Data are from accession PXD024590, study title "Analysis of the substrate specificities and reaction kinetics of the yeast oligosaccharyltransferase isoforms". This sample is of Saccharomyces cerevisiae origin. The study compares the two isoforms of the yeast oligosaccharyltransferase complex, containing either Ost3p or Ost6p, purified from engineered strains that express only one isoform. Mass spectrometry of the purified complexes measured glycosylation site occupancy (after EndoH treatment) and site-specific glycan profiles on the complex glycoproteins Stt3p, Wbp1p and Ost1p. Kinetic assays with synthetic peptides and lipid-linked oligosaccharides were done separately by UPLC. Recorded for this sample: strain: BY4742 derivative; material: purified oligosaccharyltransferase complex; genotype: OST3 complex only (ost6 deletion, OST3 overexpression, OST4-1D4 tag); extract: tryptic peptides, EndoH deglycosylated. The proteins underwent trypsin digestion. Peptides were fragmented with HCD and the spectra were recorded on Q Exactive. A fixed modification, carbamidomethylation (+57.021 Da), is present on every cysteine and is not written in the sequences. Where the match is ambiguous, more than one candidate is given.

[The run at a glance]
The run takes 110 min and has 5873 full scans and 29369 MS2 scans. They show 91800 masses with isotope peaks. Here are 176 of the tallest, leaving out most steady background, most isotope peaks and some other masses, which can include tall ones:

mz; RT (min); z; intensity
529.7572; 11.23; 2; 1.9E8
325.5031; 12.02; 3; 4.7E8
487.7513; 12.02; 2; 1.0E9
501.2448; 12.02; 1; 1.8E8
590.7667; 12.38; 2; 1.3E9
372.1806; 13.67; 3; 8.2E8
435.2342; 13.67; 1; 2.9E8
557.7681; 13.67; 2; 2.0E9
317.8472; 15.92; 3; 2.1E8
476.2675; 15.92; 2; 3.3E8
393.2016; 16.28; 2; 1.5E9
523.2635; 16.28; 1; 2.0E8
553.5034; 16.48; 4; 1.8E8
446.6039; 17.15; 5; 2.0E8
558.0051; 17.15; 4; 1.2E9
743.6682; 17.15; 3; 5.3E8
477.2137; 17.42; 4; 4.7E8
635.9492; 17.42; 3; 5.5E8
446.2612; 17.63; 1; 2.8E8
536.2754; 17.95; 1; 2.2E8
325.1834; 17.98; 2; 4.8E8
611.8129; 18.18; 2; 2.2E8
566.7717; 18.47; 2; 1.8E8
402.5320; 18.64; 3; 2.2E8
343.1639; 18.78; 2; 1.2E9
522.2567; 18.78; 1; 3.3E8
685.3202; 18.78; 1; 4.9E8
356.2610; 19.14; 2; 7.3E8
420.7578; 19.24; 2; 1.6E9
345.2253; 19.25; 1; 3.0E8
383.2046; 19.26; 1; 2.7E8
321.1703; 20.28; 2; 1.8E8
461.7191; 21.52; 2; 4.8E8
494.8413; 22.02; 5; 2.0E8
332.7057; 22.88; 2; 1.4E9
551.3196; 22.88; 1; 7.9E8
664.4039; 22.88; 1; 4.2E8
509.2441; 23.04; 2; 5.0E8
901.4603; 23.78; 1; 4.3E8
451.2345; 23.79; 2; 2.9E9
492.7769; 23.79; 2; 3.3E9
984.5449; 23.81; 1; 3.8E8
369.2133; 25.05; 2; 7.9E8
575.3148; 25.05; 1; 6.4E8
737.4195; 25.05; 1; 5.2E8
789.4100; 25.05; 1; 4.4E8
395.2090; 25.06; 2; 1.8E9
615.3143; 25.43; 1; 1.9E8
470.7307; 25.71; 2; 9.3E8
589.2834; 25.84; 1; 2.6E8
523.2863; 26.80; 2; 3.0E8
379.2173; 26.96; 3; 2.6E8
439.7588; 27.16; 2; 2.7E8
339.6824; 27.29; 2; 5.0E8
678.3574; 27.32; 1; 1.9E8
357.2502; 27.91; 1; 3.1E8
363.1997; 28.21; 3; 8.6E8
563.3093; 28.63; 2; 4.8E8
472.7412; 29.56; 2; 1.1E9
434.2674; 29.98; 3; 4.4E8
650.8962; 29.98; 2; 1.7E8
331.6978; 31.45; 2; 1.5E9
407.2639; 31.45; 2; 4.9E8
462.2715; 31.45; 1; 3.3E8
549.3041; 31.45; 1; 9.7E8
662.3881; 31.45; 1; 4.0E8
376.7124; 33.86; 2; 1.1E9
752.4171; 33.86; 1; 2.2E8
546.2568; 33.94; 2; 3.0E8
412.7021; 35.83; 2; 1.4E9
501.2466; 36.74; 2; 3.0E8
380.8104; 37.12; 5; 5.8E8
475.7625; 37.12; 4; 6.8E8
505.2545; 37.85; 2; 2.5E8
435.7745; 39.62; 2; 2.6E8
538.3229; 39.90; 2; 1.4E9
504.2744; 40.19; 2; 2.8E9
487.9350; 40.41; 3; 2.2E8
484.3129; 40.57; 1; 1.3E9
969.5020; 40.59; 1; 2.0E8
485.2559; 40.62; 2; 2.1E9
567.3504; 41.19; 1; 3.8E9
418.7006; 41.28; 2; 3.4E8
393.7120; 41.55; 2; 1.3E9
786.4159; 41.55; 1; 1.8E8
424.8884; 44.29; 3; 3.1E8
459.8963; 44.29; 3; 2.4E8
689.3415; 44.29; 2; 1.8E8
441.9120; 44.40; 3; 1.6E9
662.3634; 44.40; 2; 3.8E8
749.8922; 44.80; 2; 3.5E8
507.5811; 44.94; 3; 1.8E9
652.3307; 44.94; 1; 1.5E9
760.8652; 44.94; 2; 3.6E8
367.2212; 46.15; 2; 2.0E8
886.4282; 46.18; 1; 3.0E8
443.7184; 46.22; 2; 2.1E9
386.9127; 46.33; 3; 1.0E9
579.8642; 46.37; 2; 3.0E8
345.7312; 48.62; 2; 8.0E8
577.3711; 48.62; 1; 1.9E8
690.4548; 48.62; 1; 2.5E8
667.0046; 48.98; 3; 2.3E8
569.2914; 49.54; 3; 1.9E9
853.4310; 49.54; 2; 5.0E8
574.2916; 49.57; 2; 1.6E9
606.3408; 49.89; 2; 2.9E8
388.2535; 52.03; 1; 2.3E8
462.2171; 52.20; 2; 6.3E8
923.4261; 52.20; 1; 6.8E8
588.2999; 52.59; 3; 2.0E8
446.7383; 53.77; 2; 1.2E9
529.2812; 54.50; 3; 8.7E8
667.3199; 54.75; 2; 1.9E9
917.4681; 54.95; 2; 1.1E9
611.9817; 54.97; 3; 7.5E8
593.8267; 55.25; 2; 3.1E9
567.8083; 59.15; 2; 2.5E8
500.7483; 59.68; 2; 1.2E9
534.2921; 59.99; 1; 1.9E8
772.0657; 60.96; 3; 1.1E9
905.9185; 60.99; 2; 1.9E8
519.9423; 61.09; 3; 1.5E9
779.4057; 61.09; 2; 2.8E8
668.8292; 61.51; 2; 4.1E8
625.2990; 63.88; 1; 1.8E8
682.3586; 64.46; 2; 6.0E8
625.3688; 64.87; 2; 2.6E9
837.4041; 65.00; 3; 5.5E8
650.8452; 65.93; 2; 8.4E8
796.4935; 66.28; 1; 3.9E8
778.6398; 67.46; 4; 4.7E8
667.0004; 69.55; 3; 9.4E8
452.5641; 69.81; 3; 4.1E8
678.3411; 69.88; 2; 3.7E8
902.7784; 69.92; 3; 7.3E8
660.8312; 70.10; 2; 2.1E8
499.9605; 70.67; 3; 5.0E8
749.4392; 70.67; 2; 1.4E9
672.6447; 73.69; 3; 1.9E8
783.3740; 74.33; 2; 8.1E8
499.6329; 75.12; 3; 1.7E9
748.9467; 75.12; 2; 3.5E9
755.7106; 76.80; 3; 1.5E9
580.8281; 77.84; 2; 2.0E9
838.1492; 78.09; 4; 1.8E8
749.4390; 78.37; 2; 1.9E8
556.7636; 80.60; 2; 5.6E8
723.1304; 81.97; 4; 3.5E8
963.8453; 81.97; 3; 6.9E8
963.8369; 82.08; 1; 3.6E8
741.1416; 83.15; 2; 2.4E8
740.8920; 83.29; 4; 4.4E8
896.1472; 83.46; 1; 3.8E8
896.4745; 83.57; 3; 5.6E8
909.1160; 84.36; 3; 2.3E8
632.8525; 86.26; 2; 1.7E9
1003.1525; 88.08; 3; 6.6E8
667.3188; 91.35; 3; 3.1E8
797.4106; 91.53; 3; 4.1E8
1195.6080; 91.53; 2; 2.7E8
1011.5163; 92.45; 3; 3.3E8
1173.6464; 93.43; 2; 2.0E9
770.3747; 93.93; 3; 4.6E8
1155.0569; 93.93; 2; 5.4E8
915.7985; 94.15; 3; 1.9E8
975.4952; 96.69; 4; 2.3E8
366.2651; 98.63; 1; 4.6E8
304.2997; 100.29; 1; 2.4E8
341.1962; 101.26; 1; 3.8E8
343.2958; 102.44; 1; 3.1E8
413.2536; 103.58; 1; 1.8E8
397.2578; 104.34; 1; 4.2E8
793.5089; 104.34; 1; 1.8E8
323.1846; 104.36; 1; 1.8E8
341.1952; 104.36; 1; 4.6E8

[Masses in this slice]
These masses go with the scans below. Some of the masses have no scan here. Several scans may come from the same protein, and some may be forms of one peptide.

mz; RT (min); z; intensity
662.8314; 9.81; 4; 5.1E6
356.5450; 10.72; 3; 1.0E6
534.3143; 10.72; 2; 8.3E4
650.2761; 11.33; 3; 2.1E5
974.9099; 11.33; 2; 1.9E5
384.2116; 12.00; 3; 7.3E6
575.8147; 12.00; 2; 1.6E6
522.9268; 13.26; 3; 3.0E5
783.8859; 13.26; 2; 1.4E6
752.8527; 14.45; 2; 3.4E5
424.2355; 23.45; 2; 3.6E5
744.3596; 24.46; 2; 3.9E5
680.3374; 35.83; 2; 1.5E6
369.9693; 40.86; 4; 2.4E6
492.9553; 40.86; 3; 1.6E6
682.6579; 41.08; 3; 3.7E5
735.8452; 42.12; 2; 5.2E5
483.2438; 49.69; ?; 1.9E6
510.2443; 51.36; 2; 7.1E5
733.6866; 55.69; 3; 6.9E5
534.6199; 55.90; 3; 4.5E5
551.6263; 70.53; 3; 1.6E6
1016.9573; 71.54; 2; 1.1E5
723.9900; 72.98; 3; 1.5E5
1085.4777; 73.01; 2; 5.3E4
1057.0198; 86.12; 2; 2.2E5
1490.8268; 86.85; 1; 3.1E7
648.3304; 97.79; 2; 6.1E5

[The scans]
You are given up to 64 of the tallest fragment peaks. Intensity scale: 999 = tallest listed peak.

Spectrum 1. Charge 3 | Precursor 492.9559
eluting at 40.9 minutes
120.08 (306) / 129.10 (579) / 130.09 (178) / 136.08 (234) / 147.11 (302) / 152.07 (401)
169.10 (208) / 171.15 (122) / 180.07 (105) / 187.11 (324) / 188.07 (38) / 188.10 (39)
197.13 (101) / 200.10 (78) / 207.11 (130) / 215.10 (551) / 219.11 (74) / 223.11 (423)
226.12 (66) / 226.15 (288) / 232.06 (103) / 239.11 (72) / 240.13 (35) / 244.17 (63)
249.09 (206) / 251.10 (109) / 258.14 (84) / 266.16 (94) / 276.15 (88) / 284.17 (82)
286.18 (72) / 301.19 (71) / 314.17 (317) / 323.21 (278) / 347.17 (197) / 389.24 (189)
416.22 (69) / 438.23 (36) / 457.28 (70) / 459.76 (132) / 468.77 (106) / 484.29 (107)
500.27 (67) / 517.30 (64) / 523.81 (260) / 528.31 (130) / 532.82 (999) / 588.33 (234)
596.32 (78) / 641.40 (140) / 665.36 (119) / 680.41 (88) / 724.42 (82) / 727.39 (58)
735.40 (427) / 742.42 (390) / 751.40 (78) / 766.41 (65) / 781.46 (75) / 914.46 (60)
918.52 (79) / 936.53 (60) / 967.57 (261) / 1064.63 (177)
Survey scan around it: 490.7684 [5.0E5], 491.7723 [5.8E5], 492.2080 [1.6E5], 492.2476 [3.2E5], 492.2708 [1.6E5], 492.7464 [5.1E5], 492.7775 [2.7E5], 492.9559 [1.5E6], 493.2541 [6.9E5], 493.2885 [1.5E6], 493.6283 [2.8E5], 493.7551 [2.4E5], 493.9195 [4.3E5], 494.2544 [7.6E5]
Top candidate: VDVVPPKPFITHK - 99%
Protein: Oligo(A)/oligo(T)-binding protein (DAT1, P13483)
What each peak is:
y1: 147.11
y2: 284.17
y6: 742.42
y8: 967.57
y8^2: 484.29
y9: 1064.63
y9^2: 532.82
b2: 215.10
b3: 314.17
y1-H2O: 129.10
y1-NH3: 130.09
y2-H2O: 266.16
y6-H2O: 724.42
y9-H2O^2: 523.81
a2: 187.11
a3: 286.18
int. VP: 197.13
int. PK: 226.15
int. TH: 239.11
int. PPK: 323.21
int. PFITH: 596.32
int. PPKPFI: 680.41
immonium F: 120.08

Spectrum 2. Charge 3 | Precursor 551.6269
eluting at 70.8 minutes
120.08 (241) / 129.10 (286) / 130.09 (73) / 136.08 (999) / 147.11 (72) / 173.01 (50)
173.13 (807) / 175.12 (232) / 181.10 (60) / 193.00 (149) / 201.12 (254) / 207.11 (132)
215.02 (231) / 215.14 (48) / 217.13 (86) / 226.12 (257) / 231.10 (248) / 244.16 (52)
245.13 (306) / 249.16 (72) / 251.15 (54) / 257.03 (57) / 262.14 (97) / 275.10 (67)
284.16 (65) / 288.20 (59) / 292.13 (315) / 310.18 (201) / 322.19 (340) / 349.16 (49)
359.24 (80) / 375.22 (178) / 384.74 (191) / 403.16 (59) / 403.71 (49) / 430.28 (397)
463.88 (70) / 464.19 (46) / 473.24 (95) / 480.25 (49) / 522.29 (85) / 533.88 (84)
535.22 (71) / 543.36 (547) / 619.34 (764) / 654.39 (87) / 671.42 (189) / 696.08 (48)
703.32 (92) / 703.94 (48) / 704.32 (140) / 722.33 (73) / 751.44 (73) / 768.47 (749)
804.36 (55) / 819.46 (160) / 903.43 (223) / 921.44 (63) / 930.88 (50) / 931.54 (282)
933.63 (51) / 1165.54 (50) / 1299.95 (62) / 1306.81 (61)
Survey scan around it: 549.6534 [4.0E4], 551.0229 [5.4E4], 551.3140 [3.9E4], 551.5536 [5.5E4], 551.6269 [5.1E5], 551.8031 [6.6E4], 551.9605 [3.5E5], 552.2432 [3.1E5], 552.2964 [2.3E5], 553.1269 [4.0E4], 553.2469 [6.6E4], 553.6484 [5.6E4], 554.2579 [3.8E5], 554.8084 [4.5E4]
Top candidate: SLTEYQYPQLAAIR - 99%
Protein: Beta-glucan synthesis-associated protein SKN1 (SKN1, P33336)
What each peak is:
y1: 175.12
y2: 288.20
y3: 359.24
y4: 430.28
y5: 543.36
y6: 671.42
y7: 768.47
y7^2: 384.74
y8: 931.54
b2: 201.12
b6: 722.33
y6-NH3: 654.39
y7-NH3: 751.44
b3-H2O: 284.16
b6-H2O: 704.32
a2: 173.13
int. LT: 215.14
int. PQ: 226.12
int. TE: 231.10
int. YQ: 292.13
immonium Y: 136.08

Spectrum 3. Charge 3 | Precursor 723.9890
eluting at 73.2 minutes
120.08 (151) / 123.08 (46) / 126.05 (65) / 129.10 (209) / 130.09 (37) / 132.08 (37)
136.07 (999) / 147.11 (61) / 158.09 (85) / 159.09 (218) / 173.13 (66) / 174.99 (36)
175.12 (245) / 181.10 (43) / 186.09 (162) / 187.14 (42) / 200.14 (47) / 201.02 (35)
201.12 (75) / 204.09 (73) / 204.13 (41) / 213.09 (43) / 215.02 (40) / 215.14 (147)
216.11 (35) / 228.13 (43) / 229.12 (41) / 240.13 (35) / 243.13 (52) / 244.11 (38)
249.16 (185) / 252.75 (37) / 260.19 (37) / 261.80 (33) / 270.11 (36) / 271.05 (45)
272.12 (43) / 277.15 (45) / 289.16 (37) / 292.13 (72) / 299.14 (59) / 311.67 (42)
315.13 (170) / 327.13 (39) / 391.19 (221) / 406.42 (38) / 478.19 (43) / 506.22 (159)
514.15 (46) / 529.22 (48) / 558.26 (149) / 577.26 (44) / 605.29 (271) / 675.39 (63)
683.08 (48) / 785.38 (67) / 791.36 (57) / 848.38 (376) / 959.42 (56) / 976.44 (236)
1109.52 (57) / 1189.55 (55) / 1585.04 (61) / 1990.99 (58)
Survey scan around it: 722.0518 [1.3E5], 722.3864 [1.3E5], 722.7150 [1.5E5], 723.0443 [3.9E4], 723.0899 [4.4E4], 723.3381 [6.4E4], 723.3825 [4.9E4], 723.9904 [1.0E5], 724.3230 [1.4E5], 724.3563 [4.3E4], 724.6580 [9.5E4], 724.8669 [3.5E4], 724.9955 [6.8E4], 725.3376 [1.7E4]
Top candidate: NAEYVYYYQQGWVDSER - 99%
Protein: Protein SNA4 (SNA4, Q07549)
What each peak is:
y1: 175.12
y3: 391.19
y4: 506.22
y5: 605.29
y6: 791.36
y7: 848.38
y8: 976.44
b2: 186.09
b3: 315.13
b4: 478.19
b5: 577.26
y8-NH3: 959.42
a2: 158.09
int. GW-CO: 216.11
int. GW: 244.11
int. YQ: 292.13
int. YY-CO: 299.14
int. YY: 327.13
immonium Y: 136.07
immonium W: 159.09

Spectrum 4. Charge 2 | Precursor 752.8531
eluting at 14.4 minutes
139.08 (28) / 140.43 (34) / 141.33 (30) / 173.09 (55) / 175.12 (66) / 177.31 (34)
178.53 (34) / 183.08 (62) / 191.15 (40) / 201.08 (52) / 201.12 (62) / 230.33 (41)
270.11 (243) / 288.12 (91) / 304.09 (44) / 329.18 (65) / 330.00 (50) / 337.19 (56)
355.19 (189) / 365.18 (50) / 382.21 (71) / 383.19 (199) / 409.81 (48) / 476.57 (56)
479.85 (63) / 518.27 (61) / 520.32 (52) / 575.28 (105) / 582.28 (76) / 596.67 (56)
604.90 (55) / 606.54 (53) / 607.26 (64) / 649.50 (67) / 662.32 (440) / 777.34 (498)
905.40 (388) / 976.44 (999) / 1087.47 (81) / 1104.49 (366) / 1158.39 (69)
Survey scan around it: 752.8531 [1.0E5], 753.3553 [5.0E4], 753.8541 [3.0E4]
Top candidate: EASLQAQDSGSQQR - 99%
Protein: Topoisomerase I damage affected protein 7 (TDA7, P53882)
What each peak is:
y1: 175.12
y4: 518.27
y5: 575.28
y6: 662.32
y7: 777.34
y8: 905.40
y9: 976.44
y10: 1104.49
b2: 201.08
b3: 288.12
y10-NH3: 1087.47
b2-H2O: 183.08
b3-H2O: 270.11
b4-H2O: 383.19
b6-H2O: 582.28
a2: 173.09
int. SL: 201.12
int. SLQ: 329.18

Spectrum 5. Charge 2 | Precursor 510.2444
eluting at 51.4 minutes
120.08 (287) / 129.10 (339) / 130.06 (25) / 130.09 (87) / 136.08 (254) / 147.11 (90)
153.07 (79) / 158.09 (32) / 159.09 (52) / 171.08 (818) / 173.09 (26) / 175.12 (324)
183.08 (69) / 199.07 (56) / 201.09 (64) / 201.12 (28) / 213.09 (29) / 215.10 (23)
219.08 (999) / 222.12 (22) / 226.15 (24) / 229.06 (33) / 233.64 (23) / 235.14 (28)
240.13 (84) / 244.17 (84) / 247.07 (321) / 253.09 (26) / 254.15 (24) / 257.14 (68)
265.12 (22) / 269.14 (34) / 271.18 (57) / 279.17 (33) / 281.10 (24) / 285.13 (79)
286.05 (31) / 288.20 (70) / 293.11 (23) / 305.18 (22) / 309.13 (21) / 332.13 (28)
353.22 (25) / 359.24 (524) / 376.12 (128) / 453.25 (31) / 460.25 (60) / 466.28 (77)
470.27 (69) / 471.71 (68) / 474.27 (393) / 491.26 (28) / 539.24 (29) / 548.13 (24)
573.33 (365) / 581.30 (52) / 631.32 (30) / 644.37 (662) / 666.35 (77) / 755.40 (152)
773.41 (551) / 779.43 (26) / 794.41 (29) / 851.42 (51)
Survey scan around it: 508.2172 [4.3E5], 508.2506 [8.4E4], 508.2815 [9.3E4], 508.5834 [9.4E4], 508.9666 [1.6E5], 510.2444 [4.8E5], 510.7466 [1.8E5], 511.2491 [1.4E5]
Top candidate: DMEAVDALR - 99%
Protein: Oligo(A)/oligo(T)-binding protein (DAT1, P13483)
What each peak is:
y1: 175.12
y2: 288.20
y3: 359.24
y4: 474.27
y5: 573.33
y6: 644.37
y7: 773.41
b2: 247.07
b3: 376.12
y1-NH3: 158.09
y2-NH3: 271.18
y7-H2O: 755.40
b2-H2O: 229.06
a2: 219.08
int. EA-CO: 173.09
int. EA-H2O: 183.08
int. EA: 201.09
int. VD: 215.10
int. MEA: 332.13

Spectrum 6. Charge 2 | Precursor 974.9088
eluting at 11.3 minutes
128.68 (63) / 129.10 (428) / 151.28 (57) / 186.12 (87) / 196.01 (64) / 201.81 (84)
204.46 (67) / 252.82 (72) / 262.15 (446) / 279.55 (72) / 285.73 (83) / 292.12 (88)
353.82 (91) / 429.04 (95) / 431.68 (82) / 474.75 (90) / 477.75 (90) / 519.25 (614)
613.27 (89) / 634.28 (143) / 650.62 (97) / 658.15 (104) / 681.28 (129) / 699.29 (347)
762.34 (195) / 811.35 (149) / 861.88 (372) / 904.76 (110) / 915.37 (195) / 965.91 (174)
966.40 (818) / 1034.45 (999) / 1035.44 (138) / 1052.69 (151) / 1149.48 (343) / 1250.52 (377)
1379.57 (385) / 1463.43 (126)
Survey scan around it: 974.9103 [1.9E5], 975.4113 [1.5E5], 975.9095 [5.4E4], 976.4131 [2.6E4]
Top candidate: (-17.03)-QDTGGKETDGSQQDQESR - 99%
Protein: Oligo(A)/oligo(T)-binding protein (DAT1, P13483)
What each peak is:
y2: 262.15
y4: 519.25
y5: 634.28
y6: 762.34
y9: 1034.45
y10: 1149.48
y11: 1250.52
y12: 1379.57
y15^2: 811.35
y16^2: 861.88
b7: 699.29
b9: 915.37
b7-H2O: 681.28
p-H2O^2: 965.91
p-NH3^2: 966.40
int. GK: 186.12

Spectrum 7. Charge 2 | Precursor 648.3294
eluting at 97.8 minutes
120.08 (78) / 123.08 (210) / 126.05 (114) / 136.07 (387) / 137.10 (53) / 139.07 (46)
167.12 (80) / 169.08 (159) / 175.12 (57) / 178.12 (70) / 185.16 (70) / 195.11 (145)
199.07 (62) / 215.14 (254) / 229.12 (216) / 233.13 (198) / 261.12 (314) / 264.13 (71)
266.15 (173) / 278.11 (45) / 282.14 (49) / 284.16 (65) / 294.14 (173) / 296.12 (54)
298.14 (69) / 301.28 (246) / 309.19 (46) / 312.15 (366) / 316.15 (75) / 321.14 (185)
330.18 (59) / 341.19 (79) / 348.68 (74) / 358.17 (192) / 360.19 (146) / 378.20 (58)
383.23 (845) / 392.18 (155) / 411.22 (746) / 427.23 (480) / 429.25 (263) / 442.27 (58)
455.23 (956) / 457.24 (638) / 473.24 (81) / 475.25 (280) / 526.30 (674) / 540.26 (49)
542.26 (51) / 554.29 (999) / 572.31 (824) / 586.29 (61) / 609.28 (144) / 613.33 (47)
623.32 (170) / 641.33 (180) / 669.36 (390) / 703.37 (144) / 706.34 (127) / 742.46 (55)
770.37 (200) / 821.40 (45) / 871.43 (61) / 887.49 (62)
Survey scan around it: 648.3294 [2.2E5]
Top candidate: (-17.03)-QSLVESPPPYVP - 99%
Protein: Protein SNA4 (SNA4, Q07549)
What each peak is:
y2: 215.14
y3: 378.20
y4: 475.25
y5: 572.31
y6: 669.36
b2: 199.07
b3: 312.15
b4: 411.22
b5: 540.26
b8: 821.40
y3-H2O: 360.19
y4-H2O: 457.24
b3-H2O: 294.14
b6-H2O: 609.28
b7-H2O: 706.34
a3: 284.16
a4: 383.23
int. SPP-H2O: 264.13
int. SPP: 282.14
int. VES-H2O: 298.14
int. VES: 316.15
int. PPY: 358.17
int. PPPY: 455.23
int. PPPYV: 554.29
immonium Y: 136.07

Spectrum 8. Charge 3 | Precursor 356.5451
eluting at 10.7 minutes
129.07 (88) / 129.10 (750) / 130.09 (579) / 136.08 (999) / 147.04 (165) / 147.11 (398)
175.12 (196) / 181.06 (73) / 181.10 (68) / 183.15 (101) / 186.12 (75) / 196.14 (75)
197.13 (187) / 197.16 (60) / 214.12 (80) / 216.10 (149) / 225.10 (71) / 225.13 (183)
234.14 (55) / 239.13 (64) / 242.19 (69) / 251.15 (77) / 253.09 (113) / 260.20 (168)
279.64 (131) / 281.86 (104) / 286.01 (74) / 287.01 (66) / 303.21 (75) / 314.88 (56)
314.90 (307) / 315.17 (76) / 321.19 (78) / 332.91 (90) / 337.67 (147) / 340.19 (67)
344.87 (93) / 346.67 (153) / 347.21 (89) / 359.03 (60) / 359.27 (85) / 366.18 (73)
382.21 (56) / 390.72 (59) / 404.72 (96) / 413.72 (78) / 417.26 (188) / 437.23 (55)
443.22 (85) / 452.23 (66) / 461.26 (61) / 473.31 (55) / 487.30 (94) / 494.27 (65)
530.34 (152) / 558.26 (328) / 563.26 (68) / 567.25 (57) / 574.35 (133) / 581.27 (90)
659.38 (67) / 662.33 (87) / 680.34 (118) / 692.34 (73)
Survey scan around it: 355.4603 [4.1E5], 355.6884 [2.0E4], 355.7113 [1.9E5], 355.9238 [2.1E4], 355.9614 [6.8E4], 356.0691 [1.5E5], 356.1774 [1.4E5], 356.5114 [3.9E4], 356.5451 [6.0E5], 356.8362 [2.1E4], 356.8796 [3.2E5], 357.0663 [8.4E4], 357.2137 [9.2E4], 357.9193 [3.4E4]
Top candidate: KLDHTNVLK - 99%
Protein: ER export of PMA1 protein 1 (EXP1, Q07541)
What each peak is:
y1: 147.11
y2: 260.20
y3: 359.27
y4: 473.31
y5: 574.35
y7^2: 413.72
b2: 242.19
b4: 494.27
b7^2: 404.72
b8^2: 461.26
y1-H2O: 129.10
y1-NH3: 130.09
y6-H2O^2: 347.21
b3-NH3: 340.19
b4-NH3^2: 239.13
b6-NH3: 692.34
b6-NH3^2: 346.67
int. TNV: 315.17
int. LDH: 366.18
int. HTNV: 452.23

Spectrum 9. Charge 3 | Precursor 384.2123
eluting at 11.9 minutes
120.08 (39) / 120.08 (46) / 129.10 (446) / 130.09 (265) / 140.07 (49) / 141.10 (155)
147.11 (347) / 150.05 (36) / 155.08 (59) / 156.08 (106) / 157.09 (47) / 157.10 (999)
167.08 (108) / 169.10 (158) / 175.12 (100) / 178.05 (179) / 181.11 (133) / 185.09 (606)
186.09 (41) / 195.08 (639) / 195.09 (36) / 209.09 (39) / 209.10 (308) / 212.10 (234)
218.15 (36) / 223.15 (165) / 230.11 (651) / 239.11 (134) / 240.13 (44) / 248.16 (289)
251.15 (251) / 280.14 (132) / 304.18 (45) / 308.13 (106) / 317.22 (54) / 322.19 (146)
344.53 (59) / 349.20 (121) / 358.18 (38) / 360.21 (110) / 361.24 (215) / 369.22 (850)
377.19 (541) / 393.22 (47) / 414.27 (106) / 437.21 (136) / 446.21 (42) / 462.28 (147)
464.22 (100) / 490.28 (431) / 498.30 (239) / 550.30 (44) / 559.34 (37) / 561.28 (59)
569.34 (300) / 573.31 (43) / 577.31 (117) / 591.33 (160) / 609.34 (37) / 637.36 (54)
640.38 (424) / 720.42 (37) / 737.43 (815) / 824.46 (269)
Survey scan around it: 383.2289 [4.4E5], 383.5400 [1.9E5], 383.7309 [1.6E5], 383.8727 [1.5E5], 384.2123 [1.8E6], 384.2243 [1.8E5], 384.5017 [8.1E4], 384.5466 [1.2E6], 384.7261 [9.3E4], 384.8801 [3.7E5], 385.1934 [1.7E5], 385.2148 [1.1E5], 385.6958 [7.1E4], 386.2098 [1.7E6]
Top candidate: TQPSPAAHITK - 99%
Protein: Oligo(A)/oligo(T)-binding protein (DAT1, P13483)
What each peak is:
y1: 147.11
y2: 248.16
y3: 361.24
y4: 498.30
y5: 569.34
y6: 640.38
y7: 737.43
y7^2: 369.22
y8: 824.46
b2: 230.11
y1-H2O: 129.10
y1-NH3: 130.09
y7-H2O^2: 360.21
b2-H2O: 212.10
int. PAA: 240.13
int. AAH: 280.14
int. AHI: 322.19
int. PAAH: 377.19
int. AAHI: 393.22
int. PAAHI: 490.28
int. PSPAAH: 561.28
int. PAAHIT: 591.33

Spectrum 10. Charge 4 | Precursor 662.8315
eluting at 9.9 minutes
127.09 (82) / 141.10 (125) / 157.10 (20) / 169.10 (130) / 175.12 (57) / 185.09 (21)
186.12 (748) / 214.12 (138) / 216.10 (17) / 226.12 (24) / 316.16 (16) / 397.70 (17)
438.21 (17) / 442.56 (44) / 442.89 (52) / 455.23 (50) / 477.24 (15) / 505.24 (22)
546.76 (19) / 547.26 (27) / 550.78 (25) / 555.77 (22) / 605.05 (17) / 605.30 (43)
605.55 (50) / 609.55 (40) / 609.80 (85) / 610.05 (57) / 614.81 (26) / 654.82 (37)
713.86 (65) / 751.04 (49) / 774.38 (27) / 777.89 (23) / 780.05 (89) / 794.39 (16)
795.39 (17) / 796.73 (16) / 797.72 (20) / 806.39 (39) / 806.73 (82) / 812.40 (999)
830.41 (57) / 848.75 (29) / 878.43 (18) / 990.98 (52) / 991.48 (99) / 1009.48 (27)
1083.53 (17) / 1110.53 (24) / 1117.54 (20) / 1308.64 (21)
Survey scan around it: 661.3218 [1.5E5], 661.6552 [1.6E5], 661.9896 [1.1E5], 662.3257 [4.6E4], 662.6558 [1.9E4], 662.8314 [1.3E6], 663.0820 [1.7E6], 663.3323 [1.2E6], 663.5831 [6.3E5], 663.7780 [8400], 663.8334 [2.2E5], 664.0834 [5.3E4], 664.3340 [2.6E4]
Top candidate: NVPSNRPQNSQTPQNRPQQGSSAR - 99%
Protein: Protein SNA4 (SNA4, Q07549)
What each peak is:
y1: 175.12
y5: 477.24
y6: 605.30
y8: 830.41
y10^2: 550.78
y11^2: 614.81
y12^3: 442.56
y13^2: 713.86
y14^2: 777.89
y16^2: 878.43
y18^2: 990.98
y20^3: 751.04
y21^3: 780.05
y22^3: 812.40
y22^4: 609.55
b2: 214.12
y3-NH3: 316.16
y10-NH3: 1083.53
y12-NH3: 1308.64
y12-NH3^2: 654.82
y20-NH3^2: 1117.54
a2: 186.12
int. PS-CO: 157.10
int. PS: 185.09
int. SQ: 216.10
int. PQ: 226.12
int. PSNR: 455.23
y12^3 iso1: 442.89
y22^4 iso1: 609.80
y22^4 iso2: 610.05
y18^2 iso1: 991.48

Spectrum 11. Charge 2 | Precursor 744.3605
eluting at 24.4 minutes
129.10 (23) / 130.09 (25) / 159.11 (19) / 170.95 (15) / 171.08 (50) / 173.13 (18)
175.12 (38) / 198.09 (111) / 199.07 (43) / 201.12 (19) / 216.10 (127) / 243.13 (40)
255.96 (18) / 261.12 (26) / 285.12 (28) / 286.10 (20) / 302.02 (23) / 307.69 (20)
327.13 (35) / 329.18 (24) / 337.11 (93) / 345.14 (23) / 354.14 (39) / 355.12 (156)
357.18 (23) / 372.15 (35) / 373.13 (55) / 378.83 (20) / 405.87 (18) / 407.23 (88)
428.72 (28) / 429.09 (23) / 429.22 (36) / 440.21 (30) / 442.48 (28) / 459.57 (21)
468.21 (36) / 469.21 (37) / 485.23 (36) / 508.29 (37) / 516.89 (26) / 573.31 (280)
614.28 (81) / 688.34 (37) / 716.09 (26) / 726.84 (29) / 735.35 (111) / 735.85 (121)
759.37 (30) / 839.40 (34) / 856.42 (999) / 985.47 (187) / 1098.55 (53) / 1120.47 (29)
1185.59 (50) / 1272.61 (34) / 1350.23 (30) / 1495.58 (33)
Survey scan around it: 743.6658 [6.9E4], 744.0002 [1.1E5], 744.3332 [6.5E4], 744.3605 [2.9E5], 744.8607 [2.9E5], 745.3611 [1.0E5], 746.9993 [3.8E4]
Top candidate: QSSSLEPADGQNVR - 99%
Protein: Beta-glucan synthesis-associated protein SKN1 (SKN1, P33336)
What each peak is:
y1: 175.12
y5: 573.31
y6: 688.34
y7: 759.37
y8: 856.42
y8^2: 428.72
y9: 985.47
y10: 1098.55
y11: 1185.59
y12: 1272.61
b2: 216.10
y8-NH3: 839.40
b2-H2O: 198.09
b2-NH3: 199.07
b3-H2O: 285.12
b3-NH3: 286.10
b4-H2O: 372.15
b4-NH3: 373.13
b5-H2O: 485.23
b6-H2O: 614.28
p-H2O^2: 735.35
int. SL-CO: 173.13
int. SL: 201.12
int. LE: 243.13
p-H2O^2 iso1: 735.85

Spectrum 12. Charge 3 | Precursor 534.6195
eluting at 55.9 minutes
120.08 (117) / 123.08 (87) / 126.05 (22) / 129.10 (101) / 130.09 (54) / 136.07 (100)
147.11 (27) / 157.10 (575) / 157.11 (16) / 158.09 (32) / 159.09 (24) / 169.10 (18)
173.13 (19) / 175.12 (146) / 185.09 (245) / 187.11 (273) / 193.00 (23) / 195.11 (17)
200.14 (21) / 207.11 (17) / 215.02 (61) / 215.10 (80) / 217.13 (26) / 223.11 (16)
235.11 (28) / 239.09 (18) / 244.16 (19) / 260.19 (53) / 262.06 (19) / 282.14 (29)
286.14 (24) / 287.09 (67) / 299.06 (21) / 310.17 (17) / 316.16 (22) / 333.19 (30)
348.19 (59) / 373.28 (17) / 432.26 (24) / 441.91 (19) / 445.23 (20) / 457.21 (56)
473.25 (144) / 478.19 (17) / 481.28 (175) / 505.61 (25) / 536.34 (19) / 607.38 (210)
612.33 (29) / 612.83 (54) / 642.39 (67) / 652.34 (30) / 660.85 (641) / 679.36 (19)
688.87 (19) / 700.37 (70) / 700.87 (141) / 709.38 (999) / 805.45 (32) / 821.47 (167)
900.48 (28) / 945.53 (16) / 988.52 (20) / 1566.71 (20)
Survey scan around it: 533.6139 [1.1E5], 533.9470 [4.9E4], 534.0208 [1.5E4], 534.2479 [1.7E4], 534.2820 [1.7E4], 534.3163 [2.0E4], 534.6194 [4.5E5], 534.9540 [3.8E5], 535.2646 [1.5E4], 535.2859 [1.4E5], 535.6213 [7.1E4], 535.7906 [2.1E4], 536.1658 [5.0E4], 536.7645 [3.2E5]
Top candidate: SPPPFDRYPLVGTR - 99%
Protein: Beta-glucan synthesis-associated protein SKN1 (SKN1, P33336)
What each peak is:
y1: 175.12
y3: 333.19
y4: 432.26
y6: 642.39
y7: 805.45
y8^2: 481.28
y10^2: 612.33
y11^2: 660.85
y12^2: 709.38
y12^3: 473.25
y13^3: 505.61
b2: 185.09
b3: 282.14
y1-H2O: 157.11
y1-NH3: 158.09
y3-NH3: 316.16
y11-NH3^2: 652.34
y12-H2O^2: 700.37
y12-NH3^2: 700.87
a2: 157.10
int. PP: 195.11
int. PPFD: 457.21
immonium F: 120.08
immonium Y: 136.07

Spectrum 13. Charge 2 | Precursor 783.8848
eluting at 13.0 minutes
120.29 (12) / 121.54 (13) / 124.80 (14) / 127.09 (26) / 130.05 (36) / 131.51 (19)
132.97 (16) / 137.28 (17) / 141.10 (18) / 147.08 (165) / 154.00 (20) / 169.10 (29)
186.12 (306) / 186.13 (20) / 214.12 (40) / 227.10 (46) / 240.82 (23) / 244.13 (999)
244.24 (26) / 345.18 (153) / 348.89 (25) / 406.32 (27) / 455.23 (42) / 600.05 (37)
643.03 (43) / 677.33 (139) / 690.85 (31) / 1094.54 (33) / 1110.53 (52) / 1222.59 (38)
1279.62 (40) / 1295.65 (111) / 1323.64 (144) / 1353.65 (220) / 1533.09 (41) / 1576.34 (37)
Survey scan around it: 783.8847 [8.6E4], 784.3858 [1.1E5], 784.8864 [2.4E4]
Top candidate: NVPSNRPQNSQTPQ - 85%
Protein: Protein SNA4 (SNA4, Q07549)
What each peak is:
y1: 147.08
y2: 244.13
y3: 345.18
y12: 1353.65
y12^2: 677.33
b2: 214.12
b10: 1094.54
b11: 1222.59
b12: 1323.64
y1-NH3: 130.05
y2-NH3: 227.10
a2: 186.12
a12: 1295.65
int. PSNR: 455.23

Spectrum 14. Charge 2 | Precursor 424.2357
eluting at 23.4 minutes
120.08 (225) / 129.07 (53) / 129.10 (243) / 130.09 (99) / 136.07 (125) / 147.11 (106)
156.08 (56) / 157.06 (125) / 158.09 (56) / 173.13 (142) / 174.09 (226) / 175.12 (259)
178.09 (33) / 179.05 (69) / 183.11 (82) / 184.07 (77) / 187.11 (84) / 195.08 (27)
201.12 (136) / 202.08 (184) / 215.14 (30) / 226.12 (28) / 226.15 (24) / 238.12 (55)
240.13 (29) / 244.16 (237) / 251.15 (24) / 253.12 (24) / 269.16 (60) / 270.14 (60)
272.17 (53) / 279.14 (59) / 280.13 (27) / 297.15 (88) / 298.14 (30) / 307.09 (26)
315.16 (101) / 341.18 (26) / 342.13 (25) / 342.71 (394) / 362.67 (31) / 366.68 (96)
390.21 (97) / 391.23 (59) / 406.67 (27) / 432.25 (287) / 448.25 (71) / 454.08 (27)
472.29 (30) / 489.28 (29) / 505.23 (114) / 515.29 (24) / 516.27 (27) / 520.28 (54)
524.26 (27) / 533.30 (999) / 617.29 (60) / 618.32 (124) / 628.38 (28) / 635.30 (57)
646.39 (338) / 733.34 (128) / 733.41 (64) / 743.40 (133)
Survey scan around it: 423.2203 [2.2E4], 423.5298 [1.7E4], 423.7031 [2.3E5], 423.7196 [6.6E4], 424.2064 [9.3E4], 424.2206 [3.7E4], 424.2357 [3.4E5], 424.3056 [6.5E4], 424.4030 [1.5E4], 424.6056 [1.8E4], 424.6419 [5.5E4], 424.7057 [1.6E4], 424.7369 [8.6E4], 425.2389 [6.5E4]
Top candidate: NSITGSLR - 99%
Protein: Protein ECM3 (ECM3, Q99252)
What each peak is:
y1: 175.12
y4: 432.25
y5: 533.30
y6: 646.39
y7: 733.41
b2: 202.08
b3: 315.16
y1-NH3: 158.09
y5-H2O: 515.29
y5-NH3: 516.27
y6-H2O: 628.38
b2-H2O: 184.07
b3-H2O: 297.15
b3-NH3: 298.14
a2: 174.09
int. SI-CO: 173.13
int. SI-H2O: 183.11
int. SI: 201.12
int. IT: 215.14

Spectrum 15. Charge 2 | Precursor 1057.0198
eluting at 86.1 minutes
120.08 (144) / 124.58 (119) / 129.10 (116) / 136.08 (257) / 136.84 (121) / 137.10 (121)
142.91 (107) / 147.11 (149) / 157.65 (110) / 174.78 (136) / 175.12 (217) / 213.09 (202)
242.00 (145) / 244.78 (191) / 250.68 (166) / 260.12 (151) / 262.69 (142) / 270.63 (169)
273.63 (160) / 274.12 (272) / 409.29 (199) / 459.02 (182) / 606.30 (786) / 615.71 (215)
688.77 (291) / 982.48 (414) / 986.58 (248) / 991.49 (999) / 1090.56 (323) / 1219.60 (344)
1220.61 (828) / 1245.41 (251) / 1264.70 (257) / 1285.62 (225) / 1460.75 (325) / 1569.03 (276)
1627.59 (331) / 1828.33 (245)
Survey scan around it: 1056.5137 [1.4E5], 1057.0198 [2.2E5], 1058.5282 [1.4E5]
Top candidate: LCFTEGALEVSANLPNYGR at M+2 - 90%
Protein: Beta-glucan synthesis-associated protein SKN1 (SKN1, P33336)
What each peak is:
y1: 175.12
y5: 606.30
y9: 991.49
y10: 1090.56
y11: 1219.60
y14: 1460.75
b2: 274.12
immonium F: 120.08
immonium Y: 136.08
y11 iso1: 1220.61

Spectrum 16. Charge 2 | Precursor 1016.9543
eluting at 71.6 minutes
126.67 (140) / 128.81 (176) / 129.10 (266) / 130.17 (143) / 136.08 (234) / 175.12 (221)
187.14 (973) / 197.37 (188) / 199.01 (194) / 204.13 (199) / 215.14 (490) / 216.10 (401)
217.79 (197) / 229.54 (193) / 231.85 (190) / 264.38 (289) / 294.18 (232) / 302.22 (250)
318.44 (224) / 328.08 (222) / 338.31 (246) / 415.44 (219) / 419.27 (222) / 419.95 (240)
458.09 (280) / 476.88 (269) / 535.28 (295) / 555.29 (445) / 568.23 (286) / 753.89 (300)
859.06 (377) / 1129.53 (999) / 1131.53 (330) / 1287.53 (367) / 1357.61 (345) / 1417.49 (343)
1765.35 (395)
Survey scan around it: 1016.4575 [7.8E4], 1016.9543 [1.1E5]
Top candidate: NTETASANNPFSNEFNFK at M+1 - 85%
Protein: Topoisomerase I damage affected protein 7 (TDA7, P53882)
What each peak is:
y2: 294.18
y4: 555.29
y9: 1129.53
y11: 1357.61
b2: 216.10
y1-H2O: 129.10

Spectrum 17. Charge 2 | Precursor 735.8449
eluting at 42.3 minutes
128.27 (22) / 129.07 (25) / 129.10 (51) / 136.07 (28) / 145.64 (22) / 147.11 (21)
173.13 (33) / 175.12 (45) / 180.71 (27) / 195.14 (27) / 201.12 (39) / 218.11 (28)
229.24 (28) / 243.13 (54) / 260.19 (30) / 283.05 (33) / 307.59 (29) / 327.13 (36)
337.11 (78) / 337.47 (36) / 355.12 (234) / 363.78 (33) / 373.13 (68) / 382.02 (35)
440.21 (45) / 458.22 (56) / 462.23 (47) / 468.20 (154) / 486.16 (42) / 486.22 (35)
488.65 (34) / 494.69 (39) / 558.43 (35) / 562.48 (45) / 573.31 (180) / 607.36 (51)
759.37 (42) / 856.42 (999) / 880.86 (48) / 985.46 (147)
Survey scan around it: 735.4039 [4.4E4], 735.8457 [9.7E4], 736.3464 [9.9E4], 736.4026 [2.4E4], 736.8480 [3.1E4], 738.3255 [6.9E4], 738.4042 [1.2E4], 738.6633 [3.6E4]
Against scan 11, the neutral mass is about 17.03 Da lighter. Recurring here: that scan's y1, y5, y7, y8 and y9.
Top candidate: (-17.03)-QSSSLEPADGQNVR - 90%
Protein: Beta-glucan synthesis-associated protein SKN1 (SKN1, P33336)
What each peak is:
y1: 175.12
y5: 573.31
y7: 759.37
y8: 856.42
y9: 985.46
b4: 373.13
b5: 486.22
b4-H2O: 355.12
b5-H2O: 468.20
a5: 458.22
int. SL-CO: 173.13
int. SL: 201.12
int. LE: 243.13

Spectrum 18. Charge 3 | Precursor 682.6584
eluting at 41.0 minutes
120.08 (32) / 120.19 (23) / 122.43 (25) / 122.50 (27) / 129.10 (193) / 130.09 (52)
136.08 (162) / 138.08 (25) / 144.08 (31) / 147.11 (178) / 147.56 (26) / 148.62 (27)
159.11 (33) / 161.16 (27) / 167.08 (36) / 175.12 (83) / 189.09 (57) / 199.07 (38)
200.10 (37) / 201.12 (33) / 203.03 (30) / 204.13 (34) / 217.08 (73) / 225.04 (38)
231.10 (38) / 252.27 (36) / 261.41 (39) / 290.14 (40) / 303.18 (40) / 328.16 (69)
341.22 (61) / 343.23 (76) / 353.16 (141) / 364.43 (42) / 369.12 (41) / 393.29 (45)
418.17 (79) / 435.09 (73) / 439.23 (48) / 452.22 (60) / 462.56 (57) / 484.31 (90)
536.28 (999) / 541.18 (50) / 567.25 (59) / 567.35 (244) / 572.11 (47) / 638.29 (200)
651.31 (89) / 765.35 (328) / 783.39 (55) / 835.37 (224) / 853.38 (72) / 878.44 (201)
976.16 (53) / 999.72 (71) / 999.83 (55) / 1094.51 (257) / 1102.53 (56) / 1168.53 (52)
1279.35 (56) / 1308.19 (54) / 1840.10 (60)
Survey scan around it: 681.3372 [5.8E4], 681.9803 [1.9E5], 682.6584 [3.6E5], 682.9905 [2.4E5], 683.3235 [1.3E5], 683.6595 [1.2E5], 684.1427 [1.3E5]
Top candidate: TNHVDAQSVSELNDPTYR - 99%
Protein: Protein ECM3 (ECM3, Q99252)
What each peak is:
y1: 175.12
y3: 439.23
y4: 536.28
y5: 651.31
y6: 765.35
y7: 878.44
y9: 1094.51
b3: 353.16
b4: 452.22
b5: 567.25
b6: 638.29
b8: 853.38
b11: 1168.53
b2-NH3: 199.07
b8-H2O: 835.37
int. SE-CO: 189.09
int. AQ: 200.10
int. SE: 217.08
immonium Y: 136.08

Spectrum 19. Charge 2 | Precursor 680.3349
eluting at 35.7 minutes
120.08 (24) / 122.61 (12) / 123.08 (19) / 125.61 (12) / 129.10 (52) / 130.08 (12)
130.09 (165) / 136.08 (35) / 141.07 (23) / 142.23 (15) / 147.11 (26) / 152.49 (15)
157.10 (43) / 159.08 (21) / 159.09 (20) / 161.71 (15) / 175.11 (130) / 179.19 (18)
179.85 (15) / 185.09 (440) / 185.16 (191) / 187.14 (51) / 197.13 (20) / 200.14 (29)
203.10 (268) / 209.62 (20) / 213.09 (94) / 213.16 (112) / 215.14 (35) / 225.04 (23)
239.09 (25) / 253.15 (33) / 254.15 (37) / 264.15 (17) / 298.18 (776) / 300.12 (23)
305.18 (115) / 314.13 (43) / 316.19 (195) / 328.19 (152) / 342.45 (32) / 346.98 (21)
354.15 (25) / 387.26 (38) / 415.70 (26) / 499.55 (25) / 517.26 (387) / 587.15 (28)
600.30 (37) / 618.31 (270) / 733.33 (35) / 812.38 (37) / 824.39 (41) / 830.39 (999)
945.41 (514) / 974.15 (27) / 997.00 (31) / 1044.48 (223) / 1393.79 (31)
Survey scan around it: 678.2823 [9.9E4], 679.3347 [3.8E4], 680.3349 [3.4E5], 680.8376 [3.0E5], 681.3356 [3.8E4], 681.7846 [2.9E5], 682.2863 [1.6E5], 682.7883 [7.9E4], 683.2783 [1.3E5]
Top candidate: TTLVDPDTPDSAK - 99%
Protein: Beta-glucan synthesis-associated protein SKN1 (SKN1, P33336)
What each peak is:
y1: 147.11
y3: 305.18
y5: 517.26
y6: 618.31
y7: 733.33
y8: 830.39
y8^2: 415.70
y9: 945.41
y10: 1044.48
b2: 203.10
b3: 316.19
y1-H2O: 129.10
y1-NH3: 130.09
y2-H2O: 200.14
y6-H2O: 600.30
y8-H2O: 812.38
b2-H2O: 185.09
b3-H2O: 298.18
a2: 175.11
int. SA-H2O: 141.07
int. SA: 159.08
int. LV-CO: 185.16
int. TL-CO: 187.14
int. TL-H2O: 197.13
int. DP: 213.09
int. LV: 213.16
int. TL: 215.14
int. PDS: 300.12
int. PDT: 314.13
int. LVD: 328.19

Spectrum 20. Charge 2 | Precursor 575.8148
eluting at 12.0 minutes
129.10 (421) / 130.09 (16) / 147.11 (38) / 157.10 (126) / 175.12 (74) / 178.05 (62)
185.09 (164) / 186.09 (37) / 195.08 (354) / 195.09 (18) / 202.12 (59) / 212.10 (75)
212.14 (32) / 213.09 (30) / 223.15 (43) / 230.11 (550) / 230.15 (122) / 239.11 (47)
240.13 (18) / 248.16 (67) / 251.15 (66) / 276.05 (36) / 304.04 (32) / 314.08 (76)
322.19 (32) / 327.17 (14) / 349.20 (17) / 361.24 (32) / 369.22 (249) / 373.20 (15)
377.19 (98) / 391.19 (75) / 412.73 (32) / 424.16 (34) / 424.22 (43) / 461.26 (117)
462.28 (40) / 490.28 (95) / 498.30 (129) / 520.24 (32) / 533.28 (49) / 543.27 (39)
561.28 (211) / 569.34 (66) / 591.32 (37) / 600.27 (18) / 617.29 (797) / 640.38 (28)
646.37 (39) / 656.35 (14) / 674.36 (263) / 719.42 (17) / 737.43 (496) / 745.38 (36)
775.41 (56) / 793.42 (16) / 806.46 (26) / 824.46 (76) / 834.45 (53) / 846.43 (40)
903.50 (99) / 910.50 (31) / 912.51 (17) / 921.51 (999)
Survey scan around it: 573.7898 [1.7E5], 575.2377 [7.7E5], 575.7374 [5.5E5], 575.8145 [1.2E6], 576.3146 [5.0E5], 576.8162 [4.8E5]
Same neutral mass as scan 9, in a different charge state and at about the same time. Recurring here: that scan's y2, y3, y4, y5, y6, y7, y7^2 and y8.
Top candidate: TQPSPAAHITK - 99%
Protein: Oligo(A)/oligo(T)-binding protein (DAT1, P13483)
What each peak is:
y1: 147.11
y2: 248.16
y3: 361.24
y4: 498.30
y5: 569.34
y6: 640.38
y7: 737.43
y7^2: 369.22
y8: 824.46
y8^2: 412.73
y9: 921.51
y9^2: 461.26
b2: 230.11
b3: 327.17
y1-H2O: 129.10
y1-NH3: 130.09
y2-H2O: 230.15
y7-H2O: 719.42
y9-H2O: 903.50
b2-H2O: 212.10
b2-NH3: 213.09
a2: 202.12
int. PS-CO: 157.10
int. PS: 185.09
int. HI-CO: 223.15
int. PAA: 240.13
int. HI: 251.15
int. AHI: 322.19
int. PAAH: 377.19
int. PSPAA: 424.22
int. PAAHI: 490.28
int. PSPAAH: 561.28
int. PAAHIT: 591.32

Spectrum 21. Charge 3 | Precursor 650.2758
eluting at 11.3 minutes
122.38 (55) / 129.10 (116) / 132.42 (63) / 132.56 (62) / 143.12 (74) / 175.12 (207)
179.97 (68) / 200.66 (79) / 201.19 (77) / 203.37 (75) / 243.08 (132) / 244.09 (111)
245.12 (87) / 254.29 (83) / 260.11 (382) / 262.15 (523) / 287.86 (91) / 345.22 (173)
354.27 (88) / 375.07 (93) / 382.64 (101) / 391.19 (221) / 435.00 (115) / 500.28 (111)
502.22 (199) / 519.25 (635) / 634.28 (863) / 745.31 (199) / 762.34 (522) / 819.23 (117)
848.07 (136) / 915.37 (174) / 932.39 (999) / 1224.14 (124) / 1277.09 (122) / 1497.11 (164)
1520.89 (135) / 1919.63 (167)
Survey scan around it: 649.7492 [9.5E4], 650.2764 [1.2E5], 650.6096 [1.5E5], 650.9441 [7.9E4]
The same neutral mass as scan 6, at another charge and at about the same time. The peaks in common include scan 6's b9, y2, y4, y5 and y6.
Top candidate: (-17.03)-QDTGGKETDGSQQDQESR - 90%
Protein: Oligo(A)/oligo(T)-binding protein (DAT1, P13483)
What each peak is:
y1: 175.12
y2: 262.15
y3: 391.19
y4: 519.25
y5: 634.28
y6: 762.34
b9: 915.37
y2-NH3: 245.12
y4-NH3: 502.22
y6-NH3: 745.31
int. QD: 244.09

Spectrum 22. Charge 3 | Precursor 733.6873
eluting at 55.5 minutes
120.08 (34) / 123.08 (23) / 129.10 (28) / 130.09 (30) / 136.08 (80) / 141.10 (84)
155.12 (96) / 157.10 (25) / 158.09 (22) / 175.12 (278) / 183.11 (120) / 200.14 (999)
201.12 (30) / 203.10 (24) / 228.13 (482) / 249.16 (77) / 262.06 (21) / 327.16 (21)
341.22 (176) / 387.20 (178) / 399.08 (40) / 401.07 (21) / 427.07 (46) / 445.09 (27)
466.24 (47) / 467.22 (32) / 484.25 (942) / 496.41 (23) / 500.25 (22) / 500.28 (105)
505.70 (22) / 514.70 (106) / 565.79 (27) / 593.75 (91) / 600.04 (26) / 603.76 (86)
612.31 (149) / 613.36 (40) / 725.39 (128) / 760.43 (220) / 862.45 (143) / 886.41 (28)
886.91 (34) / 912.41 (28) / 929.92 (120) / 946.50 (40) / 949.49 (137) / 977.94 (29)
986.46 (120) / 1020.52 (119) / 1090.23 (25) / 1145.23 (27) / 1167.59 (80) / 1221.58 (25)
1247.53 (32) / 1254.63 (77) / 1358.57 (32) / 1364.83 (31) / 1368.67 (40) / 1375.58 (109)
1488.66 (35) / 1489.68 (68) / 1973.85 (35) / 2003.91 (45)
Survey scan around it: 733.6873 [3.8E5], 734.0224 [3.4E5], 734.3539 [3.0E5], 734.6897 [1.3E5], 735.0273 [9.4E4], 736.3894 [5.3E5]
Top candidate: NIISSSNDNSFASHLQPPDR - 99%
Protein: Beta-glucan synthesis-associated protein SKN1 (SKN1, P33336)
What each peak is:
y1: 175.12
y3: 387.20
y4: 484.25
y5: 612.31
y6: 725.39
y7: 862.45
y8: 949.49
y9: 1020.52
y10: 1167.59
y11: 1254.63
y12: 1368.67
y17^2: 929.92
y18^2: 986.46
b2: 228.13
b3: 341.22
y1-NH3: 158.09
y4-H2O: 466.24
y4-NH3: 467.22
y18-NH3^2: 977.94
a2: 200.14
int. IS-H2O: 183.11
int. IS: 201.12
immonium F: 120.08

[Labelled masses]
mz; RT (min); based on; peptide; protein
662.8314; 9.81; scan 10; NVPSNRPQNSQTPQNRPQQGSSAR; SNA4
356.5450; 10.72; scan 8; KLDHTNVLK; EXP1
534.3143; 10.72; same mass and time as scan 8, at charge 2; KLDHTNVLK; EXP1
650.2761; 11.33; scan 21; (-17.03)-QDTGGKETDGSQQDQESR; DAT1
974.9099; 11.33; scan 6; (-17.03)-QDTGGKETDGSQQDQESR; DAT1
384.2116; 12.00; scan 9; TQPSPAAHITK; DAT1
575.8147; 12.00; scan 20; TQPSPAAHITK; DAT1
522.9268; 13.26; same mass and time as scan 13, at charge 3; NVPSNRPQNSQTPQ; SNA4
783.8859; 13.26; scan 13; NVPSNRPQNSQTPQ; SNA4
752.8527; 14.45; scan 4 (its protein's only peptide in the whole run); EASLQAQDSGSQQR; TDA7 (rests on one peptide)
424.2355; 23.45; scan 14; NSITGSLR; ECM3
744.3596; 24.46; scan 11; QSSSLEPADGQNVR; SKN1
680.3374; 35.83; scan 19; TTLVDPDTPDSAK; SKN1
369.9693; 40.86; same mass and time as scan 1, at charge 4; VDVVPPKPFITHK; DAT1
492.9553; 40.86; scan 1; VDVVPPKPFITHK; DAT1
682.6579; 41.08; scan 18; TNHVDAQSVSELNDPTYR; ECM3
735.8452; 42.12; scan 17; (-17.03)-QSSSLEPADGQNVR; SKN1
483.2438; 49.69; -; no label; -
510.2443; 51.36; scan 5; DMEAVDALR; DAT1
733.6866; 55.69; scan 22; NIISSSNDNSFASHLQPPDR; SKN1
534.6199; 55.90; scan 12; SPPPFDRYPLVGTR; SKN1
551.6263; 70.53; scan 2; SLTEYQYPQLAAIR; SKN1
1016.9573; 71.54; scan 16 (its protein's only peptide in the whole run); NTETASANNPFSNEFNFK at M+1; TDA7 (rests on one peptide)
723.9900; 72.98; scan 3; NAEYVYYYQQGWVDSER; SNA4
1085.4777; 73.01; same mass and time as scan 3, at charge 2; NAEYVYYYQQGWVDSER; SNA4
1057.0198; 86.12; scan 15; LCFTEGALEVSANLPNYGR at M+2; SKN1
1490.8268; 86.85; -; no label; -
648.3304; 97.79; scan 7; (-17.03)-QSLVESPPPYVP; SNA4

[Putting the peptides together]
- Scans 1, 5, 6, 9, 20 and 21: 4 peptides of Oligo(A)/oligo(T)-binding protein (DAT1, P13483). These scans cover residues 37-54, 60-68, 129-141 and 227-237 of its 248 residues.
- Scans 2, 11, 12, 15, 17, 19 and 22: 6 peptides of Beta-glucan synthesis-associated protein SKN1 (SKN1, P33336). These scans cover residues 34-47, 139-158, 180-193, 342-368 and 454-472 of its 771 residues.
- Scans 3, 7, 10 and 13: 4 peptides of Protein SNA4 (SNA4, Q07549). These scans cover residues 68-108 and 129-140 of its 140 residues.
- Scans 4 and 16: 2 peptides of Topoisomerase I damage affected protein 7 (TDA7, P53882). These scans cover residues 513-544 of its 636 residues.
- Scans 14 and 18: 2 peptides of Protein ECM3 (ECM3, Q99252). These scans cover residues 271-288 and 311-318 of its 613 residues.